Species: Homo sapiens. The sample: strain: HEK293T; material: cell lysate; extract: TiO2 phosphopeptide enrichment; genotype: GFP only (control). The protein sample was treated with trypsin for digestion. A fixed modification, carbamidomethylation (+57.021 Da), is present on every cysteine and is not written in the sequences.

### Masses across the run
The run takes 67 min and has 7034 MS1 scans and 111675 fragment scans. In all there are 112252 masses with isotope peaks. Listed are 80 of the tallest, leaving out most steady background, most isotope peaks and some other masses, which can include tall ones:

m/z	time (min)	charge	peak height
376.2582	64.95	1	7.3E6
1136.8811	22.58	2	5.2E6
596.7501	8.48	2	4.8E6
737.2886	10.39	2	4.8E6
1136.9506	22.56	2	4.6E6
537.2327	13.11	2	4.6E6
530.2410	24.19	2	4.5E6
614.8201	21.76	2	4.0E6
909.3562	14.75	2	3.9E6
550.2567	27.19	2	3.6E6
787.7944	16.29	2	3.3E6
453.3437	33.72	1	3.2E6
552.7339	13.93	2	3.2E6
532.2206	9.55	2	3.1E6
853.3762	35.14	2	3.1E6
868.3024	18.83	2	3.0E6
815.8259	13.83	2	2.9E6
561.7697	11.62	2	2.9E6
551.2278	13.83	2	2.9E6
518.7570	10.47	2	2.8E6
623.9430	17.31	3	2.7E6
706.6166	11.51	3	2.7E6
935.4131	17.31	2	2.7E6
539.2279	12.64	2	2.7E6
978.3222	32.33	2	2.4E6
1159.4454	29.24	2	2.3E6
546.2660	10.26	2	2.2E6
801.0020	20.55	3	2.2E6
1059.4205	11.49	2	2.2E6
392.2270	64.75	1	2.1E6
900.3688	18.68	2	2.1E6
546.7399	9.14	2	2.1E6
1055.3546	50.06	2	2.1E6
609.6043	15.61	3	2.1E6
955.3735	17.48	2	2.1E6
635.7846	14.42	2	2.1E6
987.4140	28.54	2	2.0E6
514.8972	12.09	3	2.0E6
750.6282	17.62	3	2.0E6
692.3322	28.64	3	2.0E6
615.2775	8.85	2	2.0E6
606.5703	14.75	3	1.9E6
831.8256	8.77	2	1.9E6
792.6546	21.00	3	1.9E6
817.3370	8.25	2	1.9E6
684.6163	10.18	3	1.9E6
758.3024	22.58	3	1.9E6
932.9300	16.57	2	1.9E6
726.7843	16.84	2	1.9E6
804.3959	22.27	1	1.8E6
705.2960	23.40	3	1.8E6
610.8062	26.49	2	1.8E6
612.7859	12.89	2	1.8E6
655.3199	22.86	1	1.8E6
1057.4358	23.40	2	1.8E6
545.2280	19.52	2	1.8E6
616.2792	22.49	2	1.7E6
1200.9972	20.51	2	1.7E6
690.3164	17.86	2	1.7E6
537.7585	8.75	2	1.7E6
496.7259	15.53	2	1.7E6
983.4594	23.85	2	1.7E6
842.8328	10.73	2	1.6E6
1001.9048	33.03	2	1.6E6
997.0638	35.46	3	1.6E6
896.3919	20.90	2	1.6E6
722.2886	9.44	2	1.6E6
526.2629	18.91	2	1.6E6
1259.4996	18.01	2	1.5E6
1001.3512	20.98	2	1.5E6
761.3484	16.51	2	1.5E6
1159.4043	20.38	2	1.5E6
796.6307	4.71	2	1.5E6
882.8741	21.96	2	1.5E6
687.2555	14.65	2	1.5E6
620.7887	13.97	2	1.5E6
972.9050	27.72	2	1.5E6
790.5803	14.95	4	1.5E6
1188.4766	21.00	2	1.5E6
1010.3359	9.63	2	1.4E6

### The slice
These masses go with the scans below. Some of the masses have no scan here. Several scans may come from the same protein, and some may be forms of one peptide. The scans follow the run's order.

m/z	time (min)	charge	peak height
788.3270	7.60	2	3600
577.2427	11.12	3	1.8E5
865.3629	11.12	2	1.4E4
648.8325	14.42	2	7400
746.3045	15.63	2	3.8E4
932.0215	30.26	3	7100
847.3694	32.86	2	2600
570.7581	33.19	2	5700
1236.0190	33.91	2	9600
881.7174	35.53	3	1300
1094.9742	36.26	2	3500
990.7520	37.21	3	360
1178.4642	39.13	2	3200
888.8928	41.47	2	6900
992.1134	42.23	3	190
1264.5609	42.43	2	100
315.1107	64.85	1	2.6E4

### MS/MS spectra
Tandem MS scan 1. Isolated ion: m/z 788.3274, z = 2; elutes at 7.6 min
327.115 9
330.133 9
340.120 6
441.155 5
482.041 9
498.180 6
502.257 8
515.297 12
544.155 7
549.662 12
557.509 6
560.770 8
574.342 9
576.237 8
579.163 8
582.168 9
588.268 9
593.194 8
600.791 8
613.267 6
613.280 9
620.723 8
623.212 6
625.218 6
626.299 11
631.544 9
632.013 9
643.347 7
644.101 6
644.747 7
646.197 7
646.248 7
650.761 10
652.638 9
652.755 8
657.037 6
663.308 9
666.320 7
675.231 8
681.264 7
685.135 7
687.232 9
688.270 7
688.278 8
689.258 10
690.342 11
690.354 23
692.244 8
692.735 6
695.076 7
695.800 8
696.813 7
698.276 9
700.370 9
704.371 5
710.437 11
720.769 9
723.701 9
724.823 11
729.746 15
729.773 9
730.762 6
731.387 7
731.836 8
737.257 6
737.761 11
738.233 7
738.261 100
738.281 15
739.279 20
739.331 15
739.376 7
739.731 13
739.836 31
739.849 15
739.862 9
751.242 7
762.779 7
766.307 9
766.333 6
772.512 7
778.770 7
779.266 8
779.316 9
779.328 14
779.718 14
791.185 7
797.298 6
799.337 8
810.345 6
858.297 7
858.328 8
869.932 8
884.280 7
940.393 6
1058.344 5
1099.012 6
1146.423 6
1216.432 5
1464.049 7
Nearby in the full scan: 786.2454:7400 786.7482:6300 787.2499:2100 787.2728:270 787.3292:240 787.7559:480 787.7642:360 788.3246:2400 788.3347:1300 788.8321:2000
Leading candidate: GEATKRS(ph)PS(ph)PEEK, 80%; else GEAT(ph)KRSPS(ph)PEEK, 5%
Source protein: DnaJ homolog subfamily B member 2 (DNAJB2, P25686)
Interpreted peaks for the first candidate:
  502.257 y4+
  766.307 y6+ +PS(ph)
  643.347 b6+
  810.345 b7+ +S(ph)
  650.761 b11++
  739.331 p-H3PO4++
  779.316 p-H2O++

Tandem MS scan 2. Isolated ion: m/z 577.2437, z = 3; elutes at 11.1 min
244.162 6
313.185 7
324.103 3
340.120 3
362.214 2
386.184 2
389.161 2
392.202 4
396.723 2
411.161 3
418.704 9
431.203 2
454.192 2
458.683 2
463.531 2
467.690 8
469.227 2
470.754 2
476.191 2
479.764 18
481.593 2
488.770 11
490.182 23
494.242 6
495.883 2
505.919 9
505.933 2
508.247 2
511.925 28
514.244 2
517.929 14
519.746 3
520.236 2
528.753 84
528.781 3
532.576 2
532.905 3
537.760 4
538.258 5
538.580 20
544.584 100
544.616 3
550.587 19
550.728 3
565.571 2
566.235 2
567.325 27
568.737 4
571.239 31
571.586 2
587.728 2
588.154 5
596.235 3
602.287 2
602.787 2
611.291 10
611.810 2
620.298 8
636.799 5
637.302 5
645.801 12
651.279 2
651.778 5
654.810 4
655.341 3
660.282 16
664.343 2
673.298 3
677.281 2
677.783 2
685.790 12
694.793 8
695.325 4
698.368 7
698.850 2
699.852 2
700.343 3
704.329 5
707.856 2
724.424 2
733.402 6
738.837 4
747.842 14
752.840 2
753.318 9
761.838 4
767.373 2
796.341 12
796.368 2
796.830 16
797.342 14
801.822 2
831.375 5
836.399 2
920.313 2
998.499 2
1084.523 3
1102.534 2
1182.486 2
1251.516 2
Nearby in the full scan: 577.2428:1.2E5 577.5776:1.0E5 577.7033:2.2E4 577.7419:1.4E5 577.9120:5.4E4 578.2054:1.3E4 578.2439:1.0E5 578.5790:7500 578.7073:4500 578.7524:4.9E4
Leading candidate: HSDSIARS(ph)PCKS(ph)PK, 90%; else HSDS(ph)IARSPCKS(ph)PK, 5%
Source protein: Serine/arginine-rich splicing factor 12 (SRSF12, Q8WXF0)
Interpreted peaks for the first candidate:
  244.162 y2+ +PK
  411.161 y3+ +S(ph)
  796.341 y6+ +PCK
  753.318 y12++
  796.830 y13++ +S
  340.120 b3+ +HSD
  767.373 b7+
  467.690 b8++ +S(ph)
  596.235 b10++ +PC
  660.282 b11++ +K
  313.185 y3-H3PO4+
  698.368 y6-H3PO4+
  704.329 y12-H3PO4++
  747.842 y13-H3PO4++
  836.399 b8-H3PO4+
  418.704 b8-H3PO4++
  458.683 b8-H2O++
  587.728 b10-NH3++
  611.291 b11-H3PO4++
  651.279 b11-H2O++
  651.778 b11-NH3++
  694.793 b12-H3PO4++
  544.584 p-H3PO4+++
  571.239 p-H2O+++
  386.184 internal-PCK

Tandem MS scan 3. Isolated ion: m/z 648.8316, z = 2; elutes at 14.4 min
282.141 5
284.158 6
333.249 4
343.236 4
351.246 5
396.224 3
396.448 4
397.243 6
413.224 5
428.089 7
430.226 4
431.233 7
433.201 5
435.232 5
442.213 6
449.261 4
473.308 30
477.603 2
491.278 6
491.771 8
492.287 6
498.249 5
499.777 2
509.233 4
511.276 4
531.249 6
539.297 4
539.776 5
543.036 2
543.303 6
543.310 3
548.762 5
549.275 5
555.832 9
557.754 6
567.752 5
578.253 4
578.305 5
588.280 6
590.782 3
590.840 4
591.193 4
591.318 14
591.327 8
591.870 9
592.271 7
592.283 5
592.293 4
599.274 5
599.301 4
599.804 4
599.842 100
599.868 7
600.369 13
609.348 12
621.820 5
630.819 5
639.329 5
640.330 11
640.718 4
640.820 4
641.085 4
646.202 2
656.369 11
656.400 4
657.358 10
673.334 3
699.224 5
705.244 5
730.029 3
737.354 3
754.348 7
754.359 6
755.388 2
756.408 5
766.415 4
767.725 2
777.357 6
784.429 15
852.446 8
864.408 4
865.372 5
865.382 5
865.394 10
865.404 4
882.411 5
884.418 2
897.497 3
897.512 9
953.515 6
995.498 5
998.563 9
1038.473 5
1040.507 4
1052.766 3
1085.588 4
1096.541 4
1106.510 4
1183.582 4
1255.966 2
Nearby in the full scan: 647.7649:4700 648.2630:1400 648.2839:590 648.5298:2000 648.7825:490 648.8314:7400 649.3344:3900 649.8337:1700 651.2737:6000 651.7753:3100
Leading candidate: LSTIQNS(ph)PTKK, 99%
Source protein: Protein SLX4IP (SLX4IP, Q5VYV7)
Interpreted peaks:
  473.308 y4+
  754.348 y6+ +NS(ph)
  882.411 y7+ +Q
  995.498 y8+ +I
  498.249 y8++
  1096.541 y9+ +T
  1183.582 y10+ +S
  592.293 y10++
  543.310 b5+
  657.358 b6+ +N
  656.369 y6-H3PO4+
  784.429 y7-H3PO4+
  864.408 y7-H2O+
  865.382 y7-NH3+
  433.201 y7-NH3++
  897.512 y8-H3PO4+
  449.261 y8-H3PO4++
  998.563 y9-H3PO4+
  499.777 y9-H3PO4++
  539.776 y9-H2O++
  1085.588 y10-H3PO4+
  543.303 y10-H3PO4++
  284.158 b3-H2O+
  397.243 b4-H2O+
  599.842 p-H3PO4++
  640.330 p-NH3++

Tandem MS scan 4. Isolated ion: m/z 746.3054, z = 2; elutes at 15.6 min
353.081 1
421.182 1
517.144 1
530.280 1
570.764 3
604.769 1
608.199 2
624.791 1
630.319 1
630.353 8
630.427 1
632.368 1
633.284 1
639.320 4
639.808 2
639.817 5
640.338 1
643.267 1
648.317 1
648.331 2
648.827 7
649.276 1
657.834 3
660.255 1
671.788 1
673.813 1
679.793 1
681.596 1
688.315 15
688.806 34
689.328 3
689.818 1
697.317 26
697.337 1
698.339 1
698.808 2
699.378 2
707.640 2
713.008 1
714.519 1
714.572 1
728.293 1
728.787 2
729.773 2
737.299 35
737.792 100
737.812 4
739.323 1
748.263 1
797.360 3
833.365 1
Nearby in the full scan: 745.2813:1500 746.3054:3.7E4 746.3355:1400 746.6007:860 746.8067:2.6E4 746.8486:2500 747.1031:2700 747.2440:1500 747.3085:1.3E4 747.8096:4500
Leading candidate: QGS(ph)GRES(ph)PSLASR, 80%
Source protein: Ataxin-2-like protein (ATXN2L, Q8WWM7), if the peptide is right
Interpreted peaks:
  630.353 y6+
  797.360 y7+ +S(ph)
  353.081 b3+ +QGS(ph)
  699.378 y7-H3PO4+
  604.769 y11-H3PO4++
  633.284 y12-H3PO4++
  697.317 p-H3PO4++
  737.299 p-H2O++
  737.792 p-NH3++

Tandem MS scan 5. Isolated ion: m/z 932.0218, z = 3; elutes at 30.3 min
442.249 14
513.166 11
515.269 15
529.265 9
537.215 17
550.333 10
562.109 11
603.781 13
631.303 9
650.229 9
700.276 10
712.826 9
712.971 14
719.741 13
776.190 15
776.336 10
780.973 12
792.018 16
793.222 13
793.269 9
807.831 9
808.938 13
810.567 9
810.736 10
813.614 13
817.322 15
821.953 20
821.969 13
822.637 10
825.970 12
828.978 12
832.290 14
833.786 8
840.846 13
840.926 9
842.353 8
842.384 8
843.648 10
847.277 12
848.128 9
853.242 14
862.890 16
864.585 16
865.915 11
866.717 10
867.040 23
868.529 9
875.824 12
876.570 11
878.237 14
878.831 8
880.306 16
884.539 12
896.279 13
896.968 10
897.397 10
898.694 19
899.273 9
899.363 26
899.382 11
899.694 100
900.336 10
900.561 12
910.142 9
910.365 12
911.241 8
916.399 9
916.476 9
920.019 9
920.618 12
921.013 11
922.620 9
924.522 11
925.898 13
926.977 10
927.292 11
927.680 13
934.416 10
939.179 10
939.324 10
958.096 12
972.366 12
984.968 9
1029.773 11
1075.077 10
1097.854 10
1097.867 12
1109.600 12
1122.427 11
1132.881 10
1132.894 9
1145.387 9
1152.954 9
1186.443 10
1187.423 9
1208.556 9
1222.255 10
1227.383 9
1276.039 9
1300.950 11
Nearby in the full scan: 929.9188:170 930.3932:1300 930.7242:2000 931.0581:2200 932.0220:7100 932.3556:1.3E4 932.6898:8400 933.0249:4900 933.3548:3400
Leading candidate: HIVNHDDVFEESEELS(ph)S(ph)DEEM(ox)K, 60%
Source protein: Erbin (ERBIN, Q96RT1), if the peptide is right
Interpreted peaks:
  603.781 b10++
  776.336 b13++ +ESE
  840.846 b14++ +E
  897.397 b15++ +L
  1186.443 b19++
  650.229 y5-NH3+
  1145.387 y9-H3PO4+
  899.363 p-H3PO4+++

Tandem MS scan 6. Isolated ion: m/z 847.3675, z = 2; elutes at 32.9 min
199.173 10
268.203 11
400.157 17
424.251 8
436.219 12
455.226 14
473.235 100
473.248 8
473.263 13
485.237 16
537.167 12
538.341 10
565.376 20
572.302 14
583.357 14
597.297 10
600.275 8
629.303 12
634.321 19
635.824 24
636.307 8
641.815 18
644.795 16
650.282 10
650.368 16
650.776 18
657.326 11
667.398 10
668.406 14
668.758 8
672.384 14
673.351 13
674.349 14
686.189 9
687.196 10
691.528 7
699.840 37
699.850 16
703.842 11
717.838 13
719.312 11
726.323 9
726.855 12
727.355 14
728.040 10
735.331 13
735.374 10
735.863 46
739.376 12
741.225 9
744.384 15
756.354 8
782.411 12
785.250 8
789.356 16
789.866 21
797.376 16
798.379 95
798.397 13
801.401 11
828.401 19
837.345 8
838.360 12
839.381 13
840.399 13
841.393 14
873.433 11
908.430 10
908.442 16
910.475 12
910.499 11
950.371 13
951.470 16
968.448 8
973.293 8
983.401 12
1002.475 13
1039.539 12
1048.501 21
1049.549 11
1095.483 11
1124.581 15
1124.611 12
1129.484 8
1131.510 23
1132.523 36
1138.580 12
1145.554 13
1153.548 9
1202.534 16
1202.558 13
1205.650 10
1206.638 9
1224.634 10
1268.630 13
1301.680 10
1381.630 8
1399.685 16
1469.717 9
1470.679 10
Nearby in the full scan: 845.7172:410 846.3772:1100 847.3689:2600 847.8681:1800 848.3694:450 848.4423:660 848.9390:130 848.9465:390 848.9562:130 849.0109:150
Leading candidate: S(ph)QMEEVQDELIHR, 99%
Source protein: Epidermal growth factor receptor kinase substrate 8 (EPS8, Q12929)
Interpreted peaks:
  538.341 y4+
  667.398 y5+ +E
  782.411 y6+ +D
  910.475 y7+ +Q
  1138.580 y9+ +EV
  634.321 y10++ +E
  699.840 y11++ +M
  650.368 y5-NH3+
  1381.630 y11-NH3+
  798.379 p-H3PO4++
  838.360 p-H2O++

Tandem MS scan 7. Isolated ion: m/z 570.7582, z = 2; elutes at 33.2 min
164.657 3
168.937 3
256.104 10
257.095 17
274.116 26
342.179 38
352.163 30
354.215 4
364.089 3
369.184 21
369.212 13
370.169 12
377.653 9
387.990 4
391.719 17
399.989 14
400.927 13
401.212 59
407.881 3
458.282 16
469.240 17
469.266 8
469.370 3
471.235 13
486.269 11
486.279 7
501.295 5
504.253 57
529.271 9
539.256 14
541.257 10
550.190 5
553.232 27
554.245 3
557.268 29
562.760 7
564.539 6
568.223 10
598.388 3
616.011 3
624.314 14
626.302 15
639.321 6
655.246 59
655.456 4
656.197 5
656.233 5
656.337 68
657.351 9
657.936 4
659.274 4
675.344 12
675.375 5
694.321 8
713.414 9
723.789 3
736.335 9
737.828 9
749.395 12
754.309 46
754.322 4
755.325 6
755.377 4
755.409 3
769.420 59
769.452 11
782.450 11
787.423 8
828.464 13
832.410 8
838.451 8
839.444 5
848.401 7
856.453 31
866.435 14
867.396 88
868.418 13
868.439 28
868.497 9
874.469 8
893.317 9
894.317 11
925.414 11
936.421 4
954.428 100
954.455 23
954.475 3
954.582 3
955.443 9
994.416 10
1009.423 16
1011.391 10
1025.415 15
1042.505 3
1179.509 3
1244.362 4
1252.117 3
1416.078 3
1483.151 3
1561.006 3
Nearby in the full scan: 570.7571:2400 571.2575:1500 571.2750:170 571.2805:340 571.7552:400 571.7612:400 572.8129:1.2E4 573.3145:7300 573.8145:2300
Leading candidate: WSIVSS(ph)PER, 85%; else WSIVS(ph)SPER, 10%
Source protein: Tyrosine-protein phosphatase non-receptor type 13 (PTPN13, Q12923)
Interpreted peaks for the first candidate:
  401.212 y3+ +PER
  655.246 y5+ +SS(ph)
  754.309 y6+ +V
  377.653 y6++
  867.396 y7+ +I
  954.428 y8+ +S
  274.116 b2+ +WS
  486.269 b4+ +IV
  557.268 y5-H3PO4+
  656.337 y6-H3PO4+
  769.420 y7-H3PO4+
  856.453 y8-H3PO4+
  936.421 y8-H2O+
  256.104 b2-H2O+
  868.418 b8-H3PO4+

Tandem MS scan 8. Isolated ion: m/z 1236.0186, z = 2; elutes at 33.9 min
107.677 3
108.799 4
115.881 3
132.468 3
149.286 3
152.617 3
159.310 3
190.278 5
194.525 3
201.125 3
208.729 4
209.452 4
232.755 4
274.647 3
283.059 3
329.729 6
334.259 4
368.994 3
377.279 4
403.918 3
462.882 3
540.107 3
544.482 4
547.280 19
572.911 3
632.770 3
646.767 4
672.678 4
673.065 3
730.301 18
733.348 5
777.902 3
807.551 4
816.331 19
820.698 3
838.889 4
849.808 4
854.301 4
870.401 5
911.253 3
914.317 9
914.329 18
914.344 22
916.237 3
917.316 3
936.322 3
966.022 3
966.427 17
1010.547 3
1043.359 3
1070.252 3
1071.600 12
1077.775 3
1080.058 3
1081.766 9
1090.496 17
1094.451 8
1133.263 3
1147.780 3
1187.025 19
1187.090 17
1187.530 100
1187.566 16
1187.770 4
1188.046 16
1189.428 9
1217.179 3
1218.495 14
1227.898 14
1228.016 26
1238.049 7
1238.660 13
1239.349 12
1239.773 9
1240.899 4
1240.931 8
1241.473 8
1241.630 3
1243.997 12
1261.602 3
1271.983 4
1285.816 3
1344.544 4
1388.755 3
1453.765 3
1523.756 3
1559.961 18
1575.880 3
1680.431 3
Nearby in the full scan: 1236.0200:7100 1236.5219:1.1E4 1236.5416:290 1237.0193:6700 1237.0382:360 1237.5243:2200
Leading candidate: VS(ph)PASPAGS(ph)PSADFAVHGESLGDR, 20%; else VSPAS(ph)PAGS(ph)PSADFAVHGESLGDR, 15%; else VS(ph)PAS(ph)PAGSPSADFAVHGESLGDR, 5%; else VSPASPAGS(ph)PS(ph)ADFAVHGESLGDR, 5%
Source protein: Endosome-associated-trafficking regulator 1 (ENTR1, Q96C92), if the peptide is right
Interpreted peaks for the first candidate:
  547.280 y5+
  733.348 y7+ +GE
  870.401 y8+ +H
  1187.566 y11+ +FAV
  914.317 b9+
  966.427 y19-H2O++
  1094.451 y22-NH3++
  816.331 b9-H3PO4+
  1187.025 p-H3PO4++

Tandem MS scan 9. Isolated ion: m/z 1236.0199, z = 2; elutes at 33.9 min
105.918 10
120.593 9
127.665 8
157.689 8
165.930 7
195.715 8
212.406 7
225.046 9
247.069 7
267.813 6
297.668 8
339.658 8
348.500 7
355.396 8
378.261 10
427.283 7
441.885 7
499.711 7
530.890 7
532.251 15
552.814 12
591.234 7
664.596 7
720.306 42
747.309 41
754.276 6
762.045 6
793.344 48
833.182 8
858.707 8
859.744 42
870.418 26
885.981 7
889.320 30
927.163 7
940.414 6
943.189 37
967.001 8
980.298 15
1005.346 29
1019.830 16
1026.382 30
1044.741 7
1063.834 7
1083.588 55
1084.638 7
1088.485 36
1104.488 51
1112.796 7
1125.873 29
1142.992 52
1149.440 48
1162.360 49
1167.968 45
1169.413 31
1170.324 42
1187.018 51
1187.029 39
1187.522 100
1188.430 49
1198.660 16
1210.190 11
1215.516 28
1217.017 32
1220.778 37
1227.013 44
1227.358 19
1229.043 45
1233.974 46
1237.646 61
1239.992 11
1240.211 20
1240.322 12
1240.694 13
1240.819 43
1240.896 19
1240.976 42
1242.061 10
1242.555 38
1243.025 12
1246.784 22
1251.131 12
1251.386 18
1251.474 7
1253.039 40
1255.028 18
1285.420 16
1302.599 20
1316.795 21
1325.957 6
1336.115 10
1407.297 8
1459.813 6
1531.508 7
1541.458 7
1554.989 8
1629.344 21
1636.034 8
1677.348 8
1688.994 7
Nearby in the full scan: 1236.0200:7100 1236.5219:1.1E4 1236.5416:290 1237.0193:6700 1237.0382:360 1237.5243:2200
Leading candidate: VS(ph)PAS(ph)PAGSPSADFAVHGESLGDR, 15%; else VS(ph)PASPAGS(ph)PSADFAVHGESLGDR, 15%; else VS(ph)PASPAGSPS(ph)ADFAVHGESLGDR, 15%
Source protein: Endosome-associated-trafficking regulator 1 (ENTR1, Q96C92), if the peptide is right
Interpreted peaks for the first candidate:
  870.418 y8+
  1302.599 y12+
  1169.413 b12+
  1187.029 p-H3PO4++
  1227.013 p-H2O++
  1187.522 p-H3PO4++ 13C

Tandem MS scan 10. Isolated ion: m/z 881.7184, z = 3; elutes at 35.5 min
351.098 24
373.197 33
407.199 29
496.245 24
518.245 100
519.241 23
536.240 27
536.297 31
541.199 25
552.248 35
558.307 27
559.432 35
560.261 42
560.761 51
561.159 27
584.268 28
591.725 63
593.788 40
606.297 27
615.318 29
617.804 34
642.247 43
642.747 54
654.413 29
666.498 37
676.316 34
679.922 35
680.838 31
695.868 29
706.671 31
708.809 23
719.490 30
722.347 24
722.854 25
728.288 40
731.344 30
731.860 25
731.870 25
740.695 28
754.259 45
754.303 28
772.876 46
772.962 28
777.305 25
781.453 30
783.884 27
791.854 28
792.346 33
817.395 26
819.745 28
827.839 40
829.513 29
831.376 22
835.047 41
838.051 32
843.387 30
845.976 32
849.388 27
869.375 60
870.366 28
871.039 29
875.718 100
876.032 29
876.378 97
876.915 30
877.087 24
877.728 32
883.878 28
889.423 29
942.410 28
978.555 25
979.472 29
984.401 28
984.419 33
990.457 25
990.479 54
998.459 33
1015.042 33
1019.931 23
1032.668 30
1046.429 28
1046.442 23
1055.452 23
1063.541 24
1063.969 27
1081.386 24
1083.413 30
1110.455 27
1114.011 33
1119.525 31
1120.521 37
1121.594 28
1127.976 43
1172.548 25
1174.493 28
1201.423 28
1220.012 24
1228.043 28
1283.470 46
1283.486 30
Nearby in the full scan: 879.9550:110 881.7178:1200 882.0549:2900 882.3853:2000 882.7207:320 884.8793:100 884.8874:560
Leading candidate: TSSLESASNIELQTTNTS(ph)YEEMK, 85%; else TSSLESASNIELQTTNT(ph)SYEEMK, 15%
Source protein: Lipopolysaccharide-responsive and beige-like anchor protein (LRBA, P50851)
Interpreted peaks for the first candidate:
  407.199 y3+ +EMK
  536.240 y4+ +E
  1081.386 y8+
  541.199 y8++
  591.725 y9++ +T
  1283.486 y10+ +T
  642.247 y10++
  883.878 y14++
  984.419 y16++ +SN
  1019.931 y17++ +A
  1127.976 y19++ +ES
  1228.043 y21++ +SL
  518.245 b5+
  676.316 b7+ +SA
  990.479 b10+ +SNI
  1119.525 b11+ +E
  869.375 y7-H3PO4+
  754.303 y12-NH3++
  875.718 p-H2O+++
  876.032 p-NH3+++
  561.159 internal-TS(ph)YE
  642.747 y10++ 13C
  1120.521 b11+ 13C

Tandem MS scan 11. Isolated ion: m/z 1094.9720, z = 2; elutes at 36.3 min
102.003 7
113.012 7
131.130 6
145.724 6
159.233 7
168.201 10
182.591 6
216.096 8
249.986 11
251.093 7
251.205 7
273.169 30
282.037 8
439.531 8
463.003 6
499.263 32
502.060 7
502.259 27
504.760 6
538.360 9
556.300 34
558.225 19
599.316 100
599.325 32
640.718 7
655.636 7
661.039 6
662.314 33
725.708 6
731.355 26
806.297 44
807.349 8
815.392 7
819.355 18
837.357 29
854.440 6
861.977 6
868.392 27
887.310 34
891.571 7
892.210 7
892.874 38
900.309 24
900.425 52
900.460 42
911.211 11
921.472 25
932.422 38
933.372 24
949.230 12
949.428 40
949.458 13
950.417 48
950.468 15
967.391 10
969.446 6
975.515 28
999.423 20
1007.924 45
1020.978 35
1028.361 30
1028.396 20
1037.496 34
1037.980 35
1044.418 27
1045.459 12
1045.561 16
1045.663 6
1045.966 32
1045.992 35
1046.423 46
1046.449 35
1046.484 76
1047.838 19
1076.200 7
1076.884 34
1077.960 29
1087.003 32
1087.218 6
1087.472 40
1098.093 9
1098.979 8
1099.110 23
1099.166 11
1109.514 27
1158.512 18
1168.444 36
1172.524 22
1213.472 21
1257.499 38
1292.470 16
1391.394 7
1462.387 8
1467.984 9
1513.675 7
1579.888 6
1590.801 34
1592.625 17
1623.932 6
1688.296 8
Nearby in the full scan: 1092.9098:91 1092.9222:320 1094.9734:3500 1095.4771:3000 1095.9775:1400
Leading candidate: THTGERSYNCDNCGKSFR, 50%
Source protein: Zinc finger protein 222 (ZNF222, Q9UK12), if the peptide is right
Interpreted peaks:
  868.392 y7+
  1257.499 y10+ +NCD
  1044.418 y17++
  932.422 b8+
  1046.449 b9+ +N
  1007.924 b17++
  967.391 y16-NH3++

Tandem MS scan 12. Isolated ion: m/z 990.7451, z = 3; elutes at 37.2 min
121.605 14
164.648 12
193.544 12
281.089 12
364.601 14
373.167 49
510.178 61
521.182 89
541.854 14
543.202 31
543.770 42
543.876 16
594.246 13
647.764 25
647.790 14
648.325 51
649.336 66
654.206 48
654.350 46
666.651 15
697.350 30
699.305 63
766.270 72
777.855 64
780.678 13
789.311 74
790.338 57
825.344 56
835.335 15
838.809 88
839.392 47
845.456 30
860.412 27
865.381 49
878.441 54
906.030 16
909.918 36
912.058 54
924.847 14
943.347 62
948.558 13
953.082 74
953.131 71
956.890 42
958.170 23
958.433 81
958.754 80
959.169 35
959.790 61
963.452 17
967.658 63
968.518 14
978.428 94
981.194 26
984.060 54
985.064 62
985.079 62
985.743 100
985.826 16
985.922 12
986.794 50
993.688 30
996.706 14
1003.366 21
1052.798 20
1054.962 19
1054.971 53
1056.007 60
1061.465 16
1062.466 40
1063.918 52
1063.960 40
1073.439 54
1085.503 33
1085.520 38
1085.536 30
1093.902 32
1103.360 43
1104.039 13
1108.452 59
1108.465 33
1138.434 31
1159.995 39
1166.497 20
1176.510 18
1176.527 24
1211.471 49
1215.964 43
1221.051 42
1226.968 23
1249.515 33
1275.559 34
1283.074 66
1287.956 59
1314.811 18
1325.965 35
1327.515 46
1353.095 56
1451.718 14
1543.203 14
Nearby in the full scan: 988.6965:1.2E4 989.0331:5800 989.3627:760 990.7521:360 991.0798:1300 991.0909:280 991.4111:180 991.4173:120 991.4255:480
Leading candidate: LSEERTEDTDCDGS(ph)PLPEYFTEATK, 30%; else LS(ph)EERTEDTDCDGSPLPEYFTEATK, 20%; else LSEERTEDTDCDGSPLPEY(ph)FTEATK, 5%
Source protein: Tyrosine-protein phosphatase non-receptor type 13 (PTPN13, Q12923), if the peptide is right
Interpreted peaks for the first candidate:
  1085.520 y9+
  648.325 y11++ +PL
  1061.465 b9+
  1176.510 b10+ +D
  943.347 b16++
  1211.471 b20++
  789.311 b14-H3PO4++
  985.064 p-NH3+++

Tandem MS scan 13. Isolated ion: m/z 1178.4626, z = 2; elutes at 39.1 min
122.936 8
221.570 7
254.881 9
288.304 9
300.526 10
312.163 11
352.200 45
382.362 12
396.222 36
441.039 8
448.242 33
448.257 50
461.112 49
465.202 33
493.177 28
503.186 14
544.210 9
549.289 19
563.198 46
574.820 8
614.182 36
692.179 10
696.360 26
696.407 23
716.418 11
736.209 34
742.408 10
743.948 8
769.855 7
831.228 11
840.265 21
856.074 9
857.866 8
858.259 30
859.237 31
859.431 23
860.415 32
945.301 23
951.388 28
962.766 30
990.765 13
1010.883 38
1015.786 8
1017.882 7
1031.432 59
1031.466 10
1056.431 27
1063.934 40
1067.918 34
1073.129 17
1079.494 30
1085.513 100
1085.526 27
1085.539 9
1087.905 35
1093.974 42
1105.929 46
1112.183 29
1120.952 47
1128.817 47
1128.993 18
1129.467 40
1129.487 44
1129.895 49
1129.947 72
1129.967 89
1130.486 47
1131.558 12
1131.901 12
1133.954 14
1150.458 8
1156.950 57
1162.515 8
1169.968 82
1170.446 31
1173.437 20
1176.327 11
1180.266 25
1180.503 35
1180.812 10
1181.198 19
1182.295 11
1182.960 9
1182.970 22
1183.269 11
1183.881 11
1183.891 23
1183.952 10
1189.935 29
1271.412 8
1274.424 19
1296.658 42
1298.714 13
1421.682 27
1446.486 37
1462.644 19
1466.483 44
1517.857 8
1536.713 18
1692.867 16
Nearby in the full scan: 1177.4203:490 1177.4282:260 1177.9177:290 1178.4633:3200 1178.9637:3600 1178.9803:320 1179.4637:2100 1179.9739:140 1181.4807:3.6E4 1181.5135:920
Leading candidate: TEDTDCDGS(ph)PLPEYFTEATK, 85%
Source protein: Tyrosine-protein phosphatase non-receptor type 13 (PTPN13, Q12923)
Interpreted peaks:
  448.242 y4+
  549.289 y5+ +T
  696.360 y6+ +F
  859.431 y7+ +Y
  1085.513 y9+ +PE
  1462.644 y12+ +S(ph)PL
  1271.412 b11+
  1421.682 y13-H3PO4+
  1536.713 y14-H3PO4+
  1173.437 b11-H3PO4+
  1129.467 p-H3PO4++
  1169.968 p-NH3++

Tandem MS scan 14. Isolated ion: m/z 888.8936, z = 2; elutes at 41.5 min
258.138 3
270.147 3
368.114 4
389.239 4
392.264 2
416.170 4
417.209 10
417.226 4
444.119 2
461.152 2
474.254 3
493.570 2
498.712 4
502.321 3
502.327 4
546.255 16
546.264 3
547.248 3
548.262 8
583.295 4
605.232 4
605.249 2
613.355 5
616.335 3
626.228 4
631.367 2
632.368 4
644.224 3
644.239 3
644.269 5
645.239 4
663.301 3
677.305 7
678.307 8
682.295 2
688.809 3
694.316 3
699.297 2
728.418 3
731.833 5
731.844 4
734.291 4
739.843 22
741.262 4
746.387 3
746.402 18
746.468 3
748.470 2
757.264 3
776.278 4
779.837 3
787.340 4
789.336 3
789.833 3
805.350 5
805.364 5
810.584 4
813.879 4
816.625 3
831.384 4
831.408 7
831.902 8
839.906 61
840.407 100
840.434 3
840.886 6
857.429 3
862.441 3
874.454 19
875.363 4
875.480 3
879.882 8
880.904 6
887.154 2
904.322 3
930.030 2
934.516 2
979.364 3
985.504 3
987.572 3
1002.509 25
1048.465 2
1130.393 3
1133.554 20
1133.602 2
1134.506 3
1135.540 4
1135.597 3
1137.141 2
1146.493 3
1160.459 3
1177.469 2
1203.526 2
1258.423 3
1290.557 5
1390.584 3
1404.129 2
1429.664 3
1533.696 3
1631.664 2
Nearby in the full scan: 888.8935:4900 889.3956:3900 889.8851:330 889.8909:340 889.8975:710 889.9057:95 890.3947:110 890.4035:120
Leading candidate: SLS(ph)FEMQQDELIEK, 90%; else S(ph)LSFEMQQDELIEK, 5%
Source protein: Influenza virus NS1A-binding protein (IVNS1ABP, Q9Y6Y0)
Interpreted peaks for the first candidate:
  389.239 y3+ +IEK
  502.321 y4+ +L
  631.367 y5+ +E
  746.387 y6+ +D
  874.454 y7+ +Q
  1002.509 y8+ +Q
  1133.554 y9+ +M
  368.114 b3+ +SLS(ph)
  644.239 b5+ +FE
  613.355 y5-H2O+
  857.429 y7-NH3+
  739.843 y12-H3PO4++
  779.837 y12-H2O++
  270.147 b3-H3PO4+
  417.209 b4-H3PO4+
  546.255 b5-H3PO4+
  626.228 b5-H2O+
  677.305 b6-H3PO4+
  757.264 b6-H2O+
  805.350 b7-H3PO4+
  1177.469 b10-H3PO4+
  1258.423 b10-NH3+
  1290.557 b11-H3PO4+
  839.906 p-H3PO4++
  879.882 p-H2O++
  444.119 internal-S(ph)FE
  840.407 p-H3PO4++ 13C

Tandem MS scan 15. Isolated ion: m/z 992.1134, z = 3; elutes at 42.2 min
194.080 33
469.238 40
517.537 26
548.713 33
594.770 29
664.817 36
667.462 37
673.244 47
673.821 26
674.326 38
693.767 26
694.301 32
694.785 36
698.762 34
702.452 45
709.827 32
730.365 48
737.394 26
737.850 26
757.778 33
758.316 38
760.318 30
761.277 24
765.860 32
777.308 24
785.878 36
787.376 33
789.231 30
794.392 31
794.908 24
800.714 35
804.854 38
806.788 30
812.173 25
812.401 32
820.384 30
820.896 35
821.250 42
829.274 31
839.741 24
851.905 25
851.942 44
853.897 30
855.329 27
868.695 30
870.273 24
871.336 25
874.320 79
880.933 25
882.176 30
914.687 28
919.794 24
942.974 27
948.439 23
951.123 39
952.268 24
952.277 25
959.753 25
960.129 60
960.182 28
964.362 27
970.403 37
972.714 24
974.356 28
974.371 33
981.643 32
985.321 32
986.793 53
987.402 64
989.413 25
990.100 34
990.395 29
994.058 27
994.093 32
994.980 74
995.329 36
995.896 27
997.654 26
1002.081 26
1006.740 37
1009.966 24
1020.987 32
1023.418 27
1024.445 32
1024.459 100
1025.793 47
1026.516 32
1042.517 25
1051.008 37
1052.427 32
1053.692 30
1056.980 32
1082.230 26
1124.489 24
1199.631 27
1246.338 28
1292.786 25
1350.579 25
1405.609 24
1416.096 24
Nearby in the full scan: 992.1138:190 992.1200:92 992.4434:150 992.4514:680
Leading candidate: no peptide assigned

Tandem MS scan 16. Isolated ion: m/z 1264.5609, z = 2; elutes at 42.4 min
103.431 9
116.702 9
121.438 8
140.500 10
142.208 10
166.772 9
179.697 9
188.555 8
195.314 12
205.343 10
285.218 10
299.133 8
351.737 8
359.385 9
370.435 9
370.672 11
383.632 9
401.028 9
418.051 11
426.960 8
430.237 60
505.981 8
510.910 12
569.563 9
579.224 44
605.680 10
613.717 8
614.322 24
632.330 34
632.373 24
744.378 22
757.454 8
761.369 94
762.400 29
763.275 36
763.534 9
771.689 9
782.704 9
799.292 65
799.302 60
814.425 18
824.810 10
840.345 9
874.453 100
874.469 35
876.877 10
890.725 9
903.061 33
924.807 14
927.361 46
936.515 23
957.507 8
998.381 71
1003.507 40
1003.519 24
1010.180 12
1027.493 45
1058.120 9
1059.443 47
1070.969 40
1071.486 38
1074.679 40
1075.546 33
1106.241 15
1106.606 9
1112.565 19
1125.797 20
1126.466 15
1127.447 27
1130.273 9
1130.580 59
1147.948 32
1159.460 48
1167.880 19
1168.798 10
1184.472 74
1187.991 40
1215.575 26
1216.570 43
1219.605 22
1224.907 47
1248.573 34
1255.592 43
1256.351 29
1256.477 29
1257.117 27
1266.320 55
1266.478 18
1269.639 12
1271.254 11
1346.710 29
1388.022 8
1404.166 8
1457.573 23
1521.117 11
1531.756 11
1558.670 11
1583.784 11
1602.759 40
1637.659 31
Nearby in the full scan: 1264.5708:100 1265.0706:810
Leading candidate: ELFIEEIQAGSQGQAGASDS(ph)PSAR, 85%
Source protein: Homeobox protein cut-like 1 (CUX1, P39880)
Interpreted peaks:
  430.237 y4+
  799.302 y7+ +SDS(ph)
  927.361 y9+ +GA
  998.381 y10+ +A
  1126.466 y11+ +Q
  632.330 b5+
  761.369 b6+ +E
  874.453 b7+ +I
  1130.580 b10+ +QAG
  579.224 y5-H2O+
  1637.659 y17-NH3+
  614.322 b5-H2O+
  1112.565 b10-H2O+
  1583.784 b15-H2O+
  1215.575 p-H3PO4++

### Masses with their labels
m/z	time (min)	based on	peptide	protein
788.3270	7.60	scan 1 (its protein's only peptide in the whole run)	GEATKRS(ph)PS(ph)PEEK (site uncertain)	DNAJB2 (rests on one peptide)
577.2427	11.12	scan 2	HSDSIARS(ph)PCKS(ph)PK (site uncertain)	SRSF12
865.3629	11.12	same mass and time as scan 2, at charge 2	HSDSIARS(ph)PCKS(ph)PK (site uncertain)	SRSF12
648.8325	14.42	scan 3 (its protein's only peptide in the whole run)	LSTIQNS(ph)PTKK	SLX4IP (rests on one peptide)
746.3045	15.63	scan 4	QGS(ph)GRES(ph)PSLASR (uncertain)	ATXN2L, if the peptide is right
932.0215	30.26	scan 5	HIVNHDDVFEESEELS(ph)S(ph)DEEM(ox)K (uncertain)	ERBIN, if the peptide is right
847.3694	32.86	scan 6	S(ph)QMEEVQDELIHR	EPS8
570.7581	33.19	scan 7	WSIVSS(ph)PER (site uncertain)	PTPN13
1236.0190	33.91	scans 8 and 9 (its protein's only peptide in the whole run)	VS(ph)PASPAGS(ph)PSADFAVHGESLGDR (only a guess)	ENTR1, if the peptide is right (rests on one peptide)
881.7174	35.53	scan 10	TSSLESASNIELQTTNTS(ph)YEEMK (site uncertain)	LRBA
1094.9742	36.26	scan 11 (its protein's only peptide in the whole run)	THTGERSYNCDNCGKSFR (uncertain)	ZNF222, if the peptide is right (rests on one peptide)
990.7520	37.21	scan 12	LSEERTEDTDCDGS(ph)PLPEYFTEATK (only a guess)	PTPN13, if the peptide is right
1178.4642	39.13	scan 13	TEDTDCDGS(ph)PLPEYFTEATK	PTPN13
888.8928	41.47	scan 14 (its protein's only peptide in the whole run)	SLS(ph)FEMQQDELIEK (site uncertain)	IVNS1ABP (rests on one peptide)
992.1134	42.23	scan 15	not assigned	-
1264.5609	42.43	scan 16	ELFIEEIQAGSQGQAGASDS(ph)PSAR	CUX1
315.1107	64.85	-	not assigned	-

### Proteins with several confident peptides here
- Scans 7 and 13: 2 peptides of Tyrosine-protein phosphatase non-receptor type 13 (PTPN13, Q12923). These scans cover residues 1081-1089 and 2099-2118 of its 2485 residues. Scan 12 may belong here too.